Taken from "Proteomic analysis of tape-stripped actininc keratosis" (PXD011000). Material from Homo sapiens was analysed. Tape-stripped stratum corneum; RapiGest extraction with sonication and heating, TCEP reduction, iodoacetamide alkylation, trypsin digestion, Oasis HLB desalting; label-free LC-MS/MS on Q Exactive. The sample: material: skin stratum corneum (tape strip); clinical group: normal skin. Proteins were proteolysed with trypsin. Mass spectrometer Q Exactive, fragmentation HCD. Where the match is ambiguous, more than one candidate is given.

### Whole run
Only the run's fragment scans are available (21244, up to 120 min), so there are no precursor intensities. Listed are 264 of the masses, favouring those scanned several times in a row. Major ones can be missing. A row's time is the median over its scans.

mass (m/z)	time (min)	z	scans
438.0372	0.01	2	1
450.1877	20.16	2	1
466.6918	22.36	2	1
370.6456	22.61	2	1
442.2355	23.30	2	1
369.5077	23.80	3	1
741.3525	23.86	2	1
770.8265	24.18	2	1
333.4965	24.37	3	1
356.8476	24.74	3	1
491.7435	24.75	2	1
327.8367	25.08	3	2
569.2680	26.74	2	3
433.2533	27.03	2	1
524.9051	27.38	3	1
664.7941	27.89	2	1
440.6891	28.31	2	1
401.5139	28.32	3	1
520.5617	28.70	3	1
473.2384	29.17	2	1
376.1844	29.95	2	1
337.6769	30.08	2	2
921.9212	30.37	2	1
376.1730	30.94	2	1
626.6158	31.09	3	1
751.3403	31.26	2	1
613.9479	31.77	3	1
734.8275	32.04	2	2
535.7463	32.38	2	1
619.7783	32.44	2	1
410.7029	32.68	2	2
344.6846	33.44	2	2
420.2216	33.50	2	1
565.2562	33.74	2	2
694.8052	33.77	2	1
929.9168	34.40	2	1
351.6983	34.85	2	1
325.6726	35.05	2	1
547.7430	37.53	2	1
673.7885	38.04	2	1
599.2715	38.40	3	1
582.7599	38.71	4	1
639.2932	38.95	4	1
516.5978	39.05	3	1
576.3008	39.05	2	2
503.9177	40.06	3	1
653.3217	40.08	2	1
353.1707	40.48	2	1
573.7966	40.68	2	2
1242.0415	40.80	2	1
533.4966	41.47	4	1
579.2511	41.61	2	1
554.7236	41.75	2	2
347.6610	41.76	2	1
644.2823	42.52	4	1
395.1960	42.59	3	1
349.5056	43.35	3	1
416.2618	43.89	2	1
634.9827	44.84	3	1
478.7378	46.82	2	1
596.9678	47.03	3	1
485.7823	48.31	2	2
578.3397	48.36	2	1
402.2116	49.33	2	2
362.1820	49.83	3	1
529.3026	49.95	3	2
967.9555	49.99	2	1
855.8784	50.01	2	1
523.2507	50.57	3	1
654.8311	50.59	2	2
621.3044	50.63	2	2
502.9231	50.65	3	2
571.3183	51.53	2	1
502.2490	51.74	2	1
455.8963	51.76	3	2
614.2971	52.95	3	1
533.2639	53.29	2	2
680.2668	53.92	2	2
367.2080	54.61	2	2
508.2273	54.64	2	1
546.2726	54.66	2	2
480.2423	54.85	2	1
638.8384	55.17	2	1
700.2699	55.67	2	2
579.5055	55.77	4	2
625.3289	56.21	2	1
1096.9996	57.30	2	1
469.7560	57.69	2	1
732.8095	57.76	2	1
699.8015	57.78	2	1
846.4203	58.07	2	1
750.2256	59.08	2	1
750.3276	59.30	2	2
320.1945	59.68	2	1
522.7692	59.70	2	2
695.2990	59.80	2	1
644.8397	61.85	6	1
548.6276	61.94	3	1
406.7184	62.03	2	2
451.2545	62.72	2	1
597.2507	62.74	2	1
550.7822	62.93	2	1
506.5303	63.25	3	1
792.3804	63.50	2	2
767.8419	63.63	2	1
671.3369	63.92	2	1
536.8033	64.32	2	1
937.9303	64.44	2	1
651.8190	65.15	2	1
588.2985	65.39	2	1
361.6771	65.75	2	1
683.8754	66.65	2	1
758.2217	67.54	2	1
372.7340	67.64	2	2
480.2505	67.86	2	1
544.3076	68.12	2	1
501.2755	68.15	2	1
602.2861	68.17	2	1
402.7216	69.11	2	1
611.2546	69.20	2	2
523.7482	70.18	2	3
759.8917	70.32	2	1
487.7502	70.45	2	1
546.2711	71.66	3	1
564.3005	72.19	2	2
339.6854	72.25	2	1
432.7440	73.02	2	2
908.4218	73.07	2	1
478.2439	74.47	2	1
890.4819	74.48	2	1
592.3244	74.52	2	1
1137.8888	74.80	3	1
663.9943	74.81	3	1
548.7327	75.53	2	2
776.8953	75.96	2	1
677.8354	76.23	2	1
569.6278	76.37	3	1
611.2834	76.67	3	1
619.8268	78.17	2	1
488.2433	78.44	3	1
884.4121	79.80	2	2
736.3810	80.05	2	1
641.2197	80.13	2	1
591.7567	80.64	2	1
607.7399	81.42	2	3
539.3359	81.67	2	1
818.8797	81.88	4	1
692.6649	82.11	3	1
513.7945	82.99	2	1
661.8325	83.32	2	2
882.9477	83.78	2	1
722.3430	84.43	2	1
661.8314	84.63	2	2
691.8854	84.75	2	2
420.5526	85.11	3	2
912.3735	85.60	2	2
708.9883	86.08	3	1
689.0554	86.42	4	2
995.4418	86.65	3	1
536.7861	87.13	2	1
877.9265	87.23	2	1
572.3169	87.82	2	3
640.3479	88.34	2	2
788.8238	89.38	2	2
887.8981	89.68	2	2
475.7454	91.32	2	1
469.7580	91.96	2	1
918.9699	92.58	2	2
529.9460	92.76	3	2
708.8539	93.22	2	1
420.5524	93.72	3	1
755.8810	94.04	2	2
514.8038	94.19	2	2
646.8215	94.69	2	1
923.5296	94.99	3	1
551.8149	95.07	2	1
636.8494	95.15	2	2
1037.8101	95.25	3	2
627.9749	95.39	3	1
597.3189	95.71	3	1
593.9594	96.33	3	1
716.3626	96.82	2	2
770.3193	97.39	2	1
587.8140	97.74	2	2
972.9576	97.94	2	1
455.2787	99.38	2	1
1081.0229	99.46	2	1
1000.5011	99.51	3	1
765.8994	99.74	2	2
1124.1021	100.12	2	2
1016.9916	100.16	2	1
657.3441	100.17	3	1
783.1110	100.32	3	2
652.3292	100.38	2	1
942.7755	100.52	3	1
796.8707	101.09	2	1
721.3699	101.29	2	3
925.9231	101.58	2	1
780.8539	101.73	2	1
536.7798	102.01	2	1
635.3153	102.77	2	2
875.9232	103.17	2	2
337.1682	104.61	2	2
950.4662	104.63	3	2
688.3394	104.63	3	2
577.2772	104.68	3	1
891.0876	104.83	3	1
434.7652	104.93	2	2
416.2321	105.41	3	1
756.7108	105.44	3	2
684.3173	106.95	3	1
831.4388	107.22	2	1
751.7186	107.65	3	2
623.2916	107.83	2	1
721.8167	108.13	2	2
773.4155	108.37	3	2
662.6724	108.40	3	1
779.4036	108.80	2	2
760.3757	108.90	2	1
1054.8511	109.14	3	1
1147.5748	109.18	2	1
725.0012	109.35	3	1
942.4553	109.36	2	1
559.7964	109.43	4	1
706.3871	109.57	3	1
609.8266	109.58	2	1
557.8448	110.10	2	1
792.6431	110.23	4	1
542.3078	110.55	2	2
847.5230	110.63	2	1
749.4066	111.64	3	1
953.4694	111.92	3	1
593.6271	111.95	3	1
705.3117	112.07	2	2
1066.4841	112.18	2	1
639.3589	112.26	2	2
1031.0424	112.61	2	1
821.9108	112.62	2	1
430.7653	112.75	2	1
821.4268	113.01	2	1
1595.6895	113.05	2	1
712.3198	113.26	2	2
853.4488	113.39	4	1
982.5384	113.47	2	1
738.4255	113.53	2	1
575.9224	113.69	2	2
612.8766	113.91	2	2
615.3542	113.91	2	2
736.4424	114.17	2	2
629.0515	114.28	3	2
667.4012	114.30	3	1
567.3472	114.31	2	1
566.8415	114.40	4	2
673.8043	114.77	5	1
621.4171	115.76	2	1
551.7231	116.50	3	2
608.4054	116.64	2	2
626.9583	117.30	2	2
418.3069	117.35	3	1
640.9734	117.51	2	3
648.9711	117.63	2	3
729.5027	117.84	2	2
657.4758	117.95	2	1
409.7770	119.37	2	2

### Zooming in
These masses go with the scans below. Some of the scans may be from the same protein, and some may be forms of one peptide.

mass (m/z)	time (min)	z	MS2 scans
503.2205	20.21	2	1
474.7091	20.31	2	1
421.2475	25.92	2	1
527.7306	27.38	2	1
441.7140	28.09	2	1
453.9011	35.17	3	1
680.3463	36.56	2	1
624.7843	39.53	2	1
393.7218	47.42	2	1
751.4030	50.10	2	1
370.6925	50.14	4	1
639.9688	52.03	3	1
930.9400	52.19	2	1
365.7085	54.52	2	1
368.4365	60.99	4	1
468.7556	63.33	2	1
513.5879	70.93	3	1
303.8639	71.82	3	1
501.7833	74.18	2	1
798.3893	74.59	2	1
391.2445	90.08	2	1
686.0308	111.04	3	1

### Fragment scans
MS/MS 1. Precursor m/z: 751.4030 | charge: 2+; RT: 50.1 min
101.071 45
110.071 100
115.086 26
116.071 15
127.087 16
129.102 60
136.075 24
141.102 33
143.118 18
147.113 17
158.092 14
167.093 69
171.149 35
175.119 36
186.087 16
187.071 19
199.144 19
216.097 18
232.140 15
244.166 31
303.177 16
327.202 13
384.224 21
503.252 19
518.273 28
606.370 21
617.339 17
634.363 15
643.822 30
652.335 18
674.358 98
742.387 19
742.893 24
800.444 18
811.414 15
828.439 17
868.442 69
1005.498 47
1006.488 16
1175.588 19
Interpretation: VVQGLHH[+57.0215]GVSQAGR (70%) or VVQGLH[+57.0215]HGVSQAGR (5%) or something else (25%)
Too few site-determining ions to place the modification firmly.
Source protein: Suprabasin (SBSN, Q6UWP8), if the peptide is right
Identified fragments, assuming the first: immonium Q = 101.071, immonium H = 110.071, y1-NH3 = 158.092, a2 = 171.149, y1 = 175.119, int(QG) = 186.087, b2 = 199.144, int(SQ) = 216.097, y2 = 232.140, y3 = 303.177, b3 = 327.202, b4 = 384.224, y9++ = 503.252, y5 = 518.273, a6 = 606.370, y6 = 617.339, b6 = 634.363, y12-NH3++ = 643.822, y12++ = 652.335, y7 = 674.358, precursor-H2O++ = 742.387, precursor-NH3++ = 742.893, b7-NH3 = 811.414, b7 = 828.439, y8 = 868.442, y9 = 1005.498, y11 = 1175.588

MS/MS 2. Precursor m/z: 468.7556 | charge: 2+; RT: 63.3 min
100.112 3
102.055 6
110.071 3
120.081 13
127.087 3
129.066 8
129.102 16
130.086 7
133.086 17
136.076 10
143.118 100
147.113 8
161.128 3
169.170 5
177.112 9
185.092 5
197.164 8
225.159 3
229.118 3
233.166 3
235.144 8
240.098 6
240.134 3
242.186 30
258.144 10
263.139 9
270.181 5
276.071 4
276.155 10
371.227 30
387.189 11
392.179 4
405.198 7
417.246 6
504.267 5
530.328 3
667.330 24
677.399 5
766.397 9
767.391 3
Interpretation: [+57.0215]-IVYVEEK (85%) or something else (15%)
Source protein: Protein-glutamine gamma-glutamyltransferase K (TGM1, P22735)
Identified fragments: immonium E = 102.055, y1-H2O = 129.102, y1-NH3 = 130.086, immonium Y = 136.076, a1 = 143.118, y1 = 147.113, int(VE) = 229.118, int(VY-CO) = 235.144, a2 = 242.186, y2-H2O = 258.144, int(VY) = 263.139, b2 = 270.181, y2 = 276.155, y3-H2O = 387.189, int(YVE) = 392.179, y3 = 405.198, y4 = 504.267, y5 = 667.330, y6 = 766.397

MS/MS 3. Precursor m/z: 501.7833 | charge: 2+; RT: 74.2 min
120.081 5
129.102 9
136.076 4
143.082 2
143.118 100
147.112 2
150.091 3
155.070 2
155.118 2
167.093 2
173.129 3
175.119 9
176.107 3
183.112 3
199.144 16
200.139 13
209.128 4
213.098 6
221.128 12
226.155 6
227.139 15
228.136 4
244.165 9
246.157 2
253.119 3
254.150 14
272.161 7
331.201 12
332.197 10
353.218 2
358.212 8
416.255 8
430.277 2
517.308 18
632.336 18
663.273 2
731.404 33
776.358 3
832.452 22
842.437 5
Interpretation: [+57.0215]-LTVDSAIAR (85%) or something else (15%)
Source protein: Desmoplakin (DSP, P15924)
Identified fragments: a1 = 143.118, y1 = 175.119, a2 = 244.165, y2 = 246.157, b2-H2O = 254.150, b2 = 272.161, b3-H2O = 353.218, y4 = 430.277, y5 = 517.308, y6 = 632.336, y7 = 731.404, y8 = 832.452

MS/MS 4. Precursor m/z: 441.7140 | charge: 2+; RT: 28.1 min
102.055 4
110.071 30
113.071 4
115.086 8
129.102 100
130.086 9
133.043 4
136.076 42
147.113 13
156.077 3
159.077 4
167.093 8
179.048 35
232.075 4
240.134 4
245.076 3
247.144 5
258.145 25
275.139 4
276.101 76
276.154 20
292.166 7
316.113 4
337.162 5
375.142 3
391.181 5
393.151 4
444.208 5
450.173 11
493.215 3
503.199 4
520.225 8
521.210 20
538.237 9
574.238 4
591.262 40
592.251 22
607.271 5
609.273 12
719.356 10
Interpretation: YKAEDEK (99%)
Source protein: Heat shock cognate 71 kDa protein (HSPA8, P11142)
Identified fragments: immonium E = 102.055, y1-H2O = 129.102, y1-NH3 = 130.086, immonium Y = 136.076, y1 = 147.113, y2-H2O = 258.145, b2-NH3 = 275.139, y2 = 276.154, b2 = 292.166, int(AED) = 316.113, y3 = 391.181, int(KAED) = 444.208, y4-NH3 = 503.199, y4 = 520.225, y5-NH3 = 574.238, y5 = 591.262, b5 = 607.271, y6 = 719.356

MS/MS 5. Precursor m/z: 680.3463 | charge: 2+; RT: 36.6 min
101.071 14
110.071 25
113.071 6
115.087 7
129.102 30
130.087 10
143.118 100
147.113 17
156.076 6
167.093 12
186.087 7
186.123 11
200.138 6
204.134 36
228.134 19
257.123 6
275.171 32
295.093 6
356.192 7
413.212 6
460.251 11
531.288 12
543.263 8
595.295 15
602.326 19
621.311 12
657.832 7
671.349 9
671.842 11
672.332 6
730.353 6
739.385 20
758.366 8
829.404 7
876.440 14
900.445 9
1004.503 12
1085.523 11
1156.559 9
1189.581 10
Interpretation: [+57.0215]-LGQGAHHAAGQAGK (90%)
Source protein: Suprabasin (SBSN, Q6UWP8)
Identified fragments: immonium Q = 101.071, immonium H = 110.071, y1-H2O = 129.102, y1-NH3 = 130.087, a1 = 143.118, y1 = 147.113, int(GQ) = 186.087, y2-H2O = 186.123, a2 = 200.138, y2 = 204.134, b2 = 228.134, int(QGA) = 257.123, y3 = 275.171, b3 = 356.192, b4 = 413.212, y5 = 460.251, y6 = 531.288, b11++ = 543.263, y13++ = 595.295, y7 = 602.326, b6 = 621.311, y8 = 739.385, b7 = 758.366, b8 = 829.404, y9 = 876.440, b9 = 900.445, y11 = 1004.503, b11 = 1085.523, b12 = 1156.559, y13 = 1189.581

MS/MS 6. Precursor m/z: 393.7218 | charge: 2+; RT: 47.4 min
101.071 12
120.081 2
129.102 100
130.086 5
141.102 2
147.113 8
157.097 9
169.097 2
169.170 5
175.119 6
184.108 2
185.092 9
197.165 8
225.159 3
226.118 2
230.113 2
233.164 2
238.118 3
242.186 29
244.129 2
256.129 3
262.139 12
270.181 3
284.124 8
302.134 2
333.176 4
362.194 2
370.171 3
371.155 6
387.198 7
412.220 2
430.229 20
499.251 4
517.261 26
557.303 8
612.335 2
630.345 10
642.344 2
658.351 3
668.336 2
Interpretation: [+57.0215]-VLSPADK (90%)
Source protein: Hemoglobin subunit alpha (HBA1, P69905) (or a close relative)
Identified fragments: a1 = 129.102, y1-NH3 = 130.086, int(PA-CO) = 141.102, y1 = 147.113, b1 = 157.097, int(PA) = 169.097, int(SP) = 185.092, int(SPA-H2O) = 238.118, a2 = 242.186, y2-H2O = 244.129, int(SPA) = 256.129, y2 = 262.139, b2 = 270.181, int(PAD) = 284.124, y3 = 333.176, int(SPAD) = 371.155, y4-H2O = 412.220, y4 = 430.229, y5-H2O = 499.251, y5 = 517.261, y6-H2O = 612.335, y6 = 630.345

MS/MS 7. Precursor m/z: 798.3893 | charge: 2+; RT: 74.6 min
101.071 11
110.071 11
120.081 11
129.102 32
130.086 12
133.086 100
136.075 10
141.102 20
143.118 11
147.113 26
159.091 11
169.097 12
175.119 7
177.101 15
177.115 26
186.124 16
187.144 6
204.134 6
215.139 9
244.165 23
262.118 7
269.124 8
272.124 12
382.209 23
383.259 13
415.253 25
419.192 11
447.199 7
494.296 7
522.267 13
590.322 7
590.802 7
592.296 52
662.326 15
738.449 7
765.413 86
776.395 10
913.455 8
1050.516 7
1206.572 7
Interpretation: [+57.0215]-FGQGVHHGLSEGWK (70%) or something else (30%)
Source protein: Suprabasin (SBSN, Q6UWP8), if the peptide is right
Identified fragments: immonium Q = 101.071, immonium H = 110.071, immonium F = 120.081, y1-H2O = 129.102, y1-NH3 = 130.086, y1 = 147.113, immonium W = 159.091, a1 = 177.101, b2 = 262.118, b4 = 447.199, y7 = 776.395, y8 = 913.455, y9 = 1050.516, b11 = 1206.572

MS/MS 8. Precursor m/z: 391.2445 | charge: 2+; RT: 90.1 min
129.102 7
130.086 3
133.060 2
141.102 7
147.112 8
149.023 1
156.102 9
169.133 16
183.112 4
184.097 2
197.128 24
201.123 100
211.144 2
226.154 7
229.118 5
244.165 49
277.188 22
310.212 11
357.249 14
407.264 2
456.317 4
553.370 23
Interpretation: DIPVLPK (98%)
Source protein: Mucin-like protein 1 (MUCL1, Q96DR8)
Identified fragments: y1-H2O = 129.102, y1-NH3 = 130.086, y1 = 147.112, int(PV-CO) = 169.133, int(PV) = 197.128, a2 = 201.123, int(IP) = 211.144, y2-H2O = 226.154, b2 = 229.118, y2 = 244.165, y5++ = 277.188, int(IPV) = 310.212, y3 = 357.249, int(PVLP) = 407.264, y4 = 456.317, y5 = 553.370

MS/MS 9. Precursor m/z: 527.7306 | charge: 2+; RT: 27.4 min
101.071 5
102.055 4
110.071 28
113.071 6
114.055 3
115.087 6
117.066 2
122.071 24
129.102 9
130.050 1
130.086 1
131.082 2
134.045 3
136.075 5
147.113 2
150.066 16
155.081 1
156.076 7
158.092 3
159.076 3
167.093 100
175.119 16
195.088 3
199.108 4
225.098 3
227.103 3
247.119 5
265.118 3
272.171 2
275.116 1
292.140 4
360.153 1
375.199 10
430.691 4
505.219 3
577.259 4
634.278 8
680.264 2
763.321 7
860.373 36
Interpretation: [+57.0215]-HPEGSDAER (60%) or H[+57.0215]PEGSDAER (25%)
Too few site-determining ions to place the modification firmly.
Source protein: Protein-glutamine gamma-glutamyltransferase K (TGM1, P22735)
Identified fragments, assuming the first: immonium E = 102.055, immonium H = 110.071, y1-NH3 = 158.092, a1 = 167.093, y1 = 175.119, b1 = 195.088, int(PE-CO) = 199.108, int(PE) = 227.103, b2 = 292.140, y3 = 375.199, y8++ = 430.691, y5 = 577.259, y6 = 634.278, b6 = 680.264, y7 = 763.321, y8 = 860.373

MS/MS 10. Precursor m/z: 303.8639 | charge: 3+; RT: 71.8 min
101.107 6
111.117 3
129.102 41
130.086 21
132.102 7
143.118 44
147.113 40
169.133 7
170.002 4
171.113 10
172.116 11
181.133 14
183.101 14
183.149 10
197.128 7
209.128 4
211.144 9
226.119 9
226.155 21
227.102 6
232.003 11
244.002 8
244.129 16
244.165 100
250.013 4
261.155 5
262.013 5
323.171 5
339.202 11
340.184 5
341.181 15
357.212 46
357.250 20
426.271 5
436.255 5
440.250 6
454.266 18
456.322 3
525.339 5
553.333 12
Relative to scan 8, this peptide measures about 128.10 Da heavier. The peaks in common include scan 8's y1, y2, y3 and y4. Moved by the same mass: that scan's b2 to 357.212 (b3 here).
Interpretation: KDIPVLPK (99%)
Source protein: Mucin-like protein 1 (MUCL1, Q96DR8)
Identified fragments: a1 = 101.107, y1-H2O = 129.102, y1-NH3 = 130.086, y1 = 147.113, int(PV-CO) = 169.133, int(IP-CO) = 183.149, int(PV) = 197.128, int(IP) = 211.144, b2-H2O = 226.119, y2-H2O = 226.155, b2-NH3 = 227.102, b2 = 244.129, y2 = 244.165, b3-H2O = 339.202, b3-NH3 = 340.184, b3 = 357.212, y3 = 357.250, a4 = 426.271, b4-H2O = 436.255, b4 = 454.266, y4 = 456.322, a5 = 525.339, b5 = 553.333

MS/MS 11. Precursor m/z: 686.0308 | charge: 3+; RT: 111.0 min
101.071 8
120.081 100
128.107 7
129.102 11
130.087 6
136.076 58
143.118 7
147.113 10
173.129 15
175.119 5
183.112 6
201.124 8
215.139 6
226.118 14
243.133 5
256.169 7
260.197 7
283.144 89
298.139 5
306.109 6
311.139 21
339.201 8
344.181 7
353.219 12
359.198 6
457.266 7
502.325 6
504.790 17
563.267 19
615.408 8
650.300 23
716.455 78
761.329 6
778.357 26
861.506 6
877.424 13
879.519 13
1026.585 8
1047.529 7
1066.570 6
Interpretation: VTDPQLLELGLVQSPD[-18.0106]GHR (35%) or something else (65%)
Source protein: BPI fold-containing family A member 1 (BPIFA1, Q9NP55), if the peptide is right
Identified fragments: immonium Q = 101.071, a2 = 173.129, y1 = 175.119, b2-H2O = 183.112, b2 = 201.124, b3-H2O = 298.139, int(PQL) = 339.201, y5 = 563.267, y6 = 650.300, y7-NH3 = 761.329, y7 = 778.357, y8 = 877.424, y10 = 1047.529, b10 = 1066.570

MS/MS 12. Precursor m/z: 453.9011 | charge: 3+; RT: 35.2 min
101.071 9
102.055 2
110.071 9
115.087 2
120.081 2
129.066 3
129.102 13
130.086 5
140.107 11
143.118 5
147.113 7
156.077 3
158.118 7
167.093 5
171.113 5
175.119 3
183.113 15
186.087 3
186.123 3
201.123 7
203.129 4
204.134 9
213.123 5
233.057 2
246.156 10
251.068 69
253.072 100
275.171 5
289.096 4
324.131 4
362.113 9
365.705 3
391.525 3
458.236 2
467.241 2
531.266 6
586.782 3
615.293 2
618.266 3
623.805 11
Interpretation: LGQGAHH[+57.0215]AAGQAGK (40%) or LGQGAH[+57.0215]HAAGQAGK (30%) or something else (30%)
Too few site-determining ions to place the modification firmly.
Source protein: Suprabasin (SBSN, Q6UWP8), if the peptide is right
Identified fragments, assuming the first: immonium Q = 101.071, immonium H = 110.071, y1-H2O = 129.102, y1-NH3 = 130.086, a2 = 143.118, y1 = 147.113, b2 = 171.113, y2-H2O = 186.123, y2 = 204.134, y3 = 275.171, y9++ = 467.241, y11++ = 531.266, y12-NH3++ = 586.782, y13-NH3++ = 615.293, y13++ = 623.805

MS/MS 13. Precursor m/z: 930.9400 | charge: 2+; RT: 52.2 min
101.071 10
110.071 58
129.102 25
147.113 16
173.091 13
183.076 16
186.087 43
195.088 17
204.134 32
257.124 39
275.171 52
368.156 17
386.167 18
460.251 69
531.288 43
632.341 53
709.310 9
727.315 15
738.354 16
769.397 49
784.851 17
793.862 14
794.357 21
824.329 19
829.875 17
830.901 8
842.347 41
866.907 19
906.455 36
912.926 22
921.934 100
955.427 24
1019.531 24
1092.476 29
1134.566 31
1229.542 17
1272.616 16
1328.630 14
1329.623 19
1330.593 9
Interpretation: EAGQFGHDIHHTAGQAGK (99%)
Source protein: Suprabasin (SBSN, Q6UWP8)
Identified fragments: immonium Q = 101.071, immonium H = 110.071, y1-H2O = 129.102, y1 = 147.113, a2 = 173.091, b2-H2O = 183.076, int(GQ) = 186.087, int(GH) = 195.088, y2 = 204.134, int(AGQ) = 257.124, y3 = 275.171, b4-H2O = 368.156, b4 = 386.167, y5 = 460.251, y6 = 531.288, y7 = 632.341, b7-H2O = 709.310, b7 = 727.315, y14++ = 738.354, y8 = 769.397, b15-H2O++ = 784.851, b15++ = 793.862, b8-H2O = 824.329, y16++ = 830.901, b8 = 842.347, y9 = 906.455, precursor-H2O++ = 921.934, b9 = 955.427, y10 = 1019.531, b10 = 1092.476, y11 = 1134.566, b11 = 1229.542, b12 = 1330.593

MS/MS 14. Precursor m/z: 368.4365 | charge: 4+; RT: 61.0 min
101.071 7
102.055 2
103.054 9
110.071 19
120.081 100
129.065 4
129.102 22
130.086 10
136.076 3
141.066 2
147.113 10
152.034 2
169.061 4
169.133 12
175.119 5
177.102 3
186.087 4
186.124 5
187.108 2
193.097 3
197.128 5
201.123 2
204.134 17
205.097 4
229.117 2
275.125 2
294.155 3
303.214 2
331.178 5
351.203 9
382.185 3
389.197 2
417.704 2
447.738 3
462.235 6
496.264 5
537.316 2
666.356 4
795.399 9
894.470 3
Interpretation: FGQGVHHAASQFGK (90%)
Source protein: Suprabasin (SBSN, Q6UWP8)
Identified fragments: immonium Q = 101.071, immonium H = 110.071, immonium F = 120.081, y1-H2O = 129.102, y1-NH3 = 130.086, y1 = 147.113, a2 = 177.102, int(GQ) = 186.087, y2-H2O = 186.124, y2-NH3 = 187.108, y2 = 204.134, b2 = 205.097, int(HH) = 275.125, int(GVH) = 294.155, y3 = 351.203, b7++ = 382.185, b8++ = 417.704, y4-NH3 = 462.235

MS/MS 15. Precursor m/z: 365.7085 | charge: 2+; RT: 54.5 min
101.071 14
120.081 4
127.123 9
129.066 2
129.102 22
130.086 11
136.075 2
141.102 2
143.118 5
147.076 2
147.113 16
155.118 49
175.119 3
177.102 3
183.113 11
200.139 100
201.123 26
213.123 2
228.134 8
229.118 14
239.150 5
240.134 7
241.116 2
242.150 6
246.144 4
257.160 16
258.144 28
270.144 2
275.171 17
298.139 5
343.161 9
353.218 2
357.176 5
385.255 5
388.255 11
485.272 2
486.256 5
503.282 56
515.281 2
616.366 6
Interpretation: GAVELNK (30%) or something else (70%)
Identified fragments: a2 = 101.071, b2 = 129.066, y1-H2O = 129.102, y1-NH3 = 130.086, y1 = 147.113, a3 = 200.139, int(VE-CO) = 201.123, b3 = 228.134, int(VE) = 229.118, b4 = 357.176, y4-H2O = 485.272, y4-NH3 = 486.256, y4 = 503.282

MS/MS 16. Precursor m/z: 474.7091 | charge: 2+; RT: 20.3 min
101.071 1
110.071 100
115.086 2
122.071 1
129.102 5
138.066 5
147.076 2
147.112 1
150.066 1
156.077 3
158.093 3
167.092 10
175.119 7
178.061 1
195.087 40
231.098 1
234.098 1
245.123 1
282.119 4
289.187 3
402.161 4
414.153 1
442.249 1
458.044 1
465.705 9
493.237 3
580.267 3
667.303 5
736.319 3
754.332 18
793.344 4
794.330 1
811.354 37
Interpretation: HGSSSGSSSR (99%)
Source protein: Hornerin (HRNR, Q86YZ3)
Identified fragments: immonium H = 110.071, y1-NH3 = 158.093, a2 = 167.092, y1 = 175.119, b2 = 195.087, y2-NH3 = 245.123, b3 = 282.119, precursor-H2O++ = 465.705, y5 = 493.237, y6 = 580.267, y7 = 667.303, y8-H2O = 736.319, y8 = 754.332, y9-H2O = 793.344, y9-NH3 = 794.330, y9 = 811.354

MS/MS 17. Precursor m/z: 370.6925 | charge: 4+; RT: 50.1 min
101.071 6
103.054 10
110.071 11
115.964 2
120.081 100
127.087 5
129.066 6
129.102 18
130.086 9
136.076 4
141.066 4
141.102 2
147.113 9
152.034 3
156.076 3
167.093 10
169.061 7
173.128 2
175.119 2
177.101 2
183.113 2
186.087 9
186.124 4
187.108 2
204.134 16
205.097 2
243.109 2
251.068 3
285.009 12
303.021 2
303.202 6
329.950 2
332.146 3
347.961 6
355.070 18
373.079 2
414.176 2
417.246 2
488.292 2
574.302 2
Interpretation: FGQGVH[+57.0215]HTAGQVGK (15%) or FGQGVHH[+57.0215]TAGQVGK (15%) or [+57.0215]-FGQGVHHTAGQVGK (5%) or something else (65%)
Too few site-determining ions to place the modification firmly.
Source protein: Suprabasin (SBSN, Q6UWP8), if the peptide is right
Identified fragments, assuming the first: immonium Q = 101.071, immonium H = 110.071, immonium F = 120.081, int(AG) = 129.066, y1-H2O = 129.102, y1-NH3 = 130.086, y1 = 147.113, a2 = 177.101, int(GQ) = 186.087, y2-H2O = 186.124, y2-NH3 = 187.108, y2 = 204.134, b2 = 205.097, int(GQG) = 243.109, y3 = 303.202, int(H[+57.0215]H) = 332.146, y11++ = 574.302

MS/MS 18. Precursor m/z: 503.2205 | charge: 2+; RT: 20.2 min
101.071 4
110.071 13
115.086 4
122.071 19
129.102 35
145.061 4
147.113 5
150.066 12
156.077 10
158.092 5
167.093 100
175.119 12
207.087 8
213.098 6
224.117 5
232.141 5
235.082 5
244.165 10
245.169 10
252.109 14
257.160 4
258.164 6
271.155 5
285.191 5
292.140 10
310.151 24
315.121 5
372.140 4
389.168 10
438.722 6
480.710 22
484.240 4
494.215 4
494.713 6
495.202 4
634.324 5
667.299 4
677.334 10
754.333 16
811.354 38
Interpretation: H[+57.0215]GSSSGSSSR (25%) or [+57.0215]-HGSSSGSSSR (15%) or something else (60%)
Too few site-determining ions to place the modification firmly.
Source protein: Hornerin (HRNR, Q86YZ3), if the peptide is right
Identified fragments, assuming the first: immonium H = 110.071, int(GS) = 145.061, y1-NH3 = 158.092, a1 = 167.093, y1 = 175.119, a2 = 224.117, b2 = 252.109, precursor-H2O++ = 494.215, y7 = 667.299, y8 = 754.333, y9 = 811.354

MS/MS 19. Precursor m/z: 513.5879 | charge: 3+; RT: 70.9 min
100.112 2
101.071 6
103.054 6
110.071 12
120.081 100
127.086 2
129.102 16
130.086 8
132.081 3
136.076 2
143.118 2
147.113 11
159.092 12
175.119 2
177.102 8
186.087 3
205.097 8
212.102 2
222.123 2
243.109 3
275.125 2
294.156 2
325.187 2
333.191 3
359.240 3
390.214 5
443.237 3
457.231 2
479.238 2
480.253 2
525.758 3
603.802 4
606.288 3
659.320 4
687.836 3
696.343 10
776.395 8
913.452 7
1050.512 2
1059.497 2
Interpretation: FGQGVHHGLSEGWK (99%)
Source protein: Suprabasin (SBSN, Q6UWP8)
Identified fragments: immonium Q = 101.071, immonium H = 110.071, immonium F = 120.081, y1-H2O = 129.102, y1-NH3 = 130.086, y1 = 147.113, immonium W = 159.092, a2 = 177.102, int(GQ) = 186.087, b2 = 205.097, int(GQG) = 243.109, int(HH) = 275.125, int(GVH) = 294.156, y2 = 333.191, y3 = 390.214, y8++ = 457.231, y9++ = 525.758, y11++ = 603.802, y5 = 606.288, y12-NH3++ = 659.320, y13-NH3++ = 687.836, y13++ = 696.343, y7 = 776.395, y8 = 913.452, y9 = 1050.512

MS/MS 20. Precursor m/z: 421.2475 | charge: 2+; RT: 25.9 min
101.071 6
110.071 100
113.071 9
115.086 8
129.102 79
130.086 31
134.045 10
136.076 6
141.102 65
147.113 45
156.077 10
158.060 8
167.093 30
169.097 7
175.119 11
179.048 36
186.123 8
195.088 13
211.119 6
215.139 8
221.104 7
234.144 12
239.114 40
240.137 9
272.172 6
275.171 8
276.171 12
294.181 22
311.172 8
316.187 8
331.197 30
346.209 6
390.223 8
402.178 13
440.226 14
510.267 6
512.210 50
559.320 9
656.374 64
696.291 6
Interpretation: [+57.0215]-KPAAAAGAK (85%) or something else (15%)
Source protein: Histone H1.4 (H1-4, P10412)
Identified fragments: y1-H2O = 129.102, y1-NH3 = 130.086, y1 = 147.113, b1 = 186.123, b5-NH3++ = 240.137, y3 = 275.171, int(PAAA) = 311.172, y4 = 346.209, y7 = 559.320, y8 = 656.374

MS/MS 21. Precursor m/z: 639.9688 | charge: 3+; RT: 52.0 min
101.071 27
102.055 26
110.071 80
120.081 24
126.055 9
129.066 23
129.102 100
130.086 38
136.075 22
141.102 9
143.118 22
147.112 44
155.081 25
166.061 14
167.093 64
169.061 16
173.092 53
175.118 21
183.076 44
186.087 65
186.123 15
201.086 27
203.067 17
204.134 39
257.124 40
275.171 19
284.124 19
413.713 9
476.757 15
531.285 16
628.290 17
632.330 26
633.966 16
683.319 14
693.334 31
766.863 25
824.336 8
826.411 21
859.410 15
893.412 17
Relative to scan 13, the neutral mass is about 57.02 Da heavier. Recurring here: that scan's y1, y2, y3, y6 and y7. Moved by the same mass, divided by the ion's charge: that scan's y8 to 826.411, y14++ to 766.863, y16++ to 859.410.
Interpretation: EAGQFGHDIHH[+57.0215]TAGQAGK (90%)
Source protein: Suprabasin (SBSN, Q6UWP8)
Identified fragments: immonium Q = 101.071, a1 = 102.055, immonium H = 110.071, immonium F = 120.081, int(AG) = 129.066, y1-H2O = 129.102, y1-NH3 = 130.086, y1 = 147.112, a2 = 173.092, b2-H2O = 183.076, int(GQ) = 186.087, y2-H2O = 186.123, b2 = 201.086, y2 = 204.134, int(AGQ) = 257.124, y3 = 275.171, y8++ = 413.713, y6 = 531.285, y7 = 632.330, precursor-H2O+++ = 633.966, y13++ = 693.334, y14++ = 766.863, b8-H2O = 824.336, y8 = 826.411, y16++ = 859.410

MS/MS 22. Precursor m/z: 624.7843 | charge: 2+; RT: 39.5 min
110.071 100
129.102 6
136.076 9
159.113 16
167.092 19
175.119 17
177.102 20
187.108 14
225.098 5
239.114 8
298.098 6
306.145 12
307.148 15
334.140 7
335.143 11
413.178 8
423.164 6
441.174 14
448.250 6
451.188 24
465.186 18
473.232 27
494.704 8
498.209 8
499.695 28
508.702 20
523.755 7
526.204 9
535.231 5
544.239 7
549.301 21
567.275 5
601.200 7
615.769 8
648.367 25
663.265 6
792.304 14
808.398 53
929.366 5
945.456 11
Interpretation: DSTHC[+57.0215]VTTATR (99%)
Source protein: Secreted Ly-6/uPAR domain-containing protein 2 (SLURP2, P0DP57) (or a close relative)
Identified fragments: immonium H = 110.071, y1 = 175.119, int(TH) = 239.114, int(HC[+57.0215]) = 298.098, a4 = 413.178, b4-H2O = 423.164, b4 = 441.174, y4 = 448.250, y8++ = 473.232, int(THC[+57.0215]V) = 498.209, y9++ = 523.755, y5 = 549.301, y10++ = 567.275, b5 = 601.200, y6 = 648.367, y7 = 808.398, y8 = 945.456

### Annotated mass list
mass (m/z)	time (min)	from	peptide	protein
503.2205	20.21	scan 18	H[+57.0215]GSSSGSSSR (only a guess)	HRNR, if the peptide is right
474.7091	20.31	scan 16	HGSSSGSSSR	HRNR
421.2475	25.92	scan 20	[+57.0215]-KPAAAAGAK	H1-4
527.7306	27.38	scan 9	[+57.0215]-HPEGSDAER (site uncertain)	TGM1
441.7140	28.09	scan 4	YKAEDEK	HSPA8
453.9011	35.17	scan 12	LGQGAHH[+57.0215]AAGQAGK (only a guess)	SBSN, if the peptide is right
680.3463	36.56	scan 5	[+57.0215]-LGQGAHHAAGQAGK	SBSN
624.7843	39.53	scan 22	DSTHC[+57.0215]VTTATR	SLURP2 (or a close relative)
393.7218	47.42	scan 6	[+57.0215]-VLSPADK	HBA1 (or a close relative)
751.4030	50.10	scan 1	VVQGLHH[+57.0215]GVSQAGR (uncertain)	SBSN, if the peptide is right
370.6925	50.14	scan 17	FGQGVH[+57.0215]HTAGQVGK (only a guess)	SBSN, if the peptide is right
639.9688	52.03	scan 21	EAGQFGHDIHH[+57.0215]TAGQAGK	SBSN
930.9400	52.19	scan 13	EAGQFGHDIHHTAGQAGK	SBSN
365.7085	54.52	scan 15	GAVELNK (only a guess)	-
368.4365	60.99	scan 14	FGQGVHHAASQFGK	SBSN
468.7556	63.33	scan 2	[+57.0215]-IVYVEEK	TGM1
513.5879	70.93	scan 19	FGQGVHHGLSEGWK	SBSN
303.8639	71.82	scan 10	KDIPVLPK	MUCL1
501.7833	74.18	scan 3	[+57.0215]-LTVDSAIAR	DSP
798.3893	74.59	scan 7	[+57.0215]-FGQGVHHGLSEGWK (uncertain)	SBSN, if the peptide is right
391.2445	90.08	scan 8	DIPVLPK	MUCL1
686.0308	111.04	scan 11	VTDPQLLELGLVQSPD[-18.0106]GHR (only a guess)	BPIFA1, if the peptide is right

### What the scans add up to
- Scans 2 and 9: 2 peptides of Protein-glutamine gamma-glutamyltransferase K (TGM1, P22735). These scans cover residues 515-521 and 546-554 of its 817 residues.
- Scans 5, 13, 14, 19 and 21: 4 peptides of Suprabasin (SBSN, Q6UWP8). These scans cover residues 260-273, 350-363, 418-435 and 512-525 of its 590 residues. Scans 1, 7, 12 and 17 may belong here too.
- Scans 8 and 10: 2 peptides of Mucin-like protein 1 (MUCL1, Q96DR8). These scans cover residues 71-78 of its 90 residues.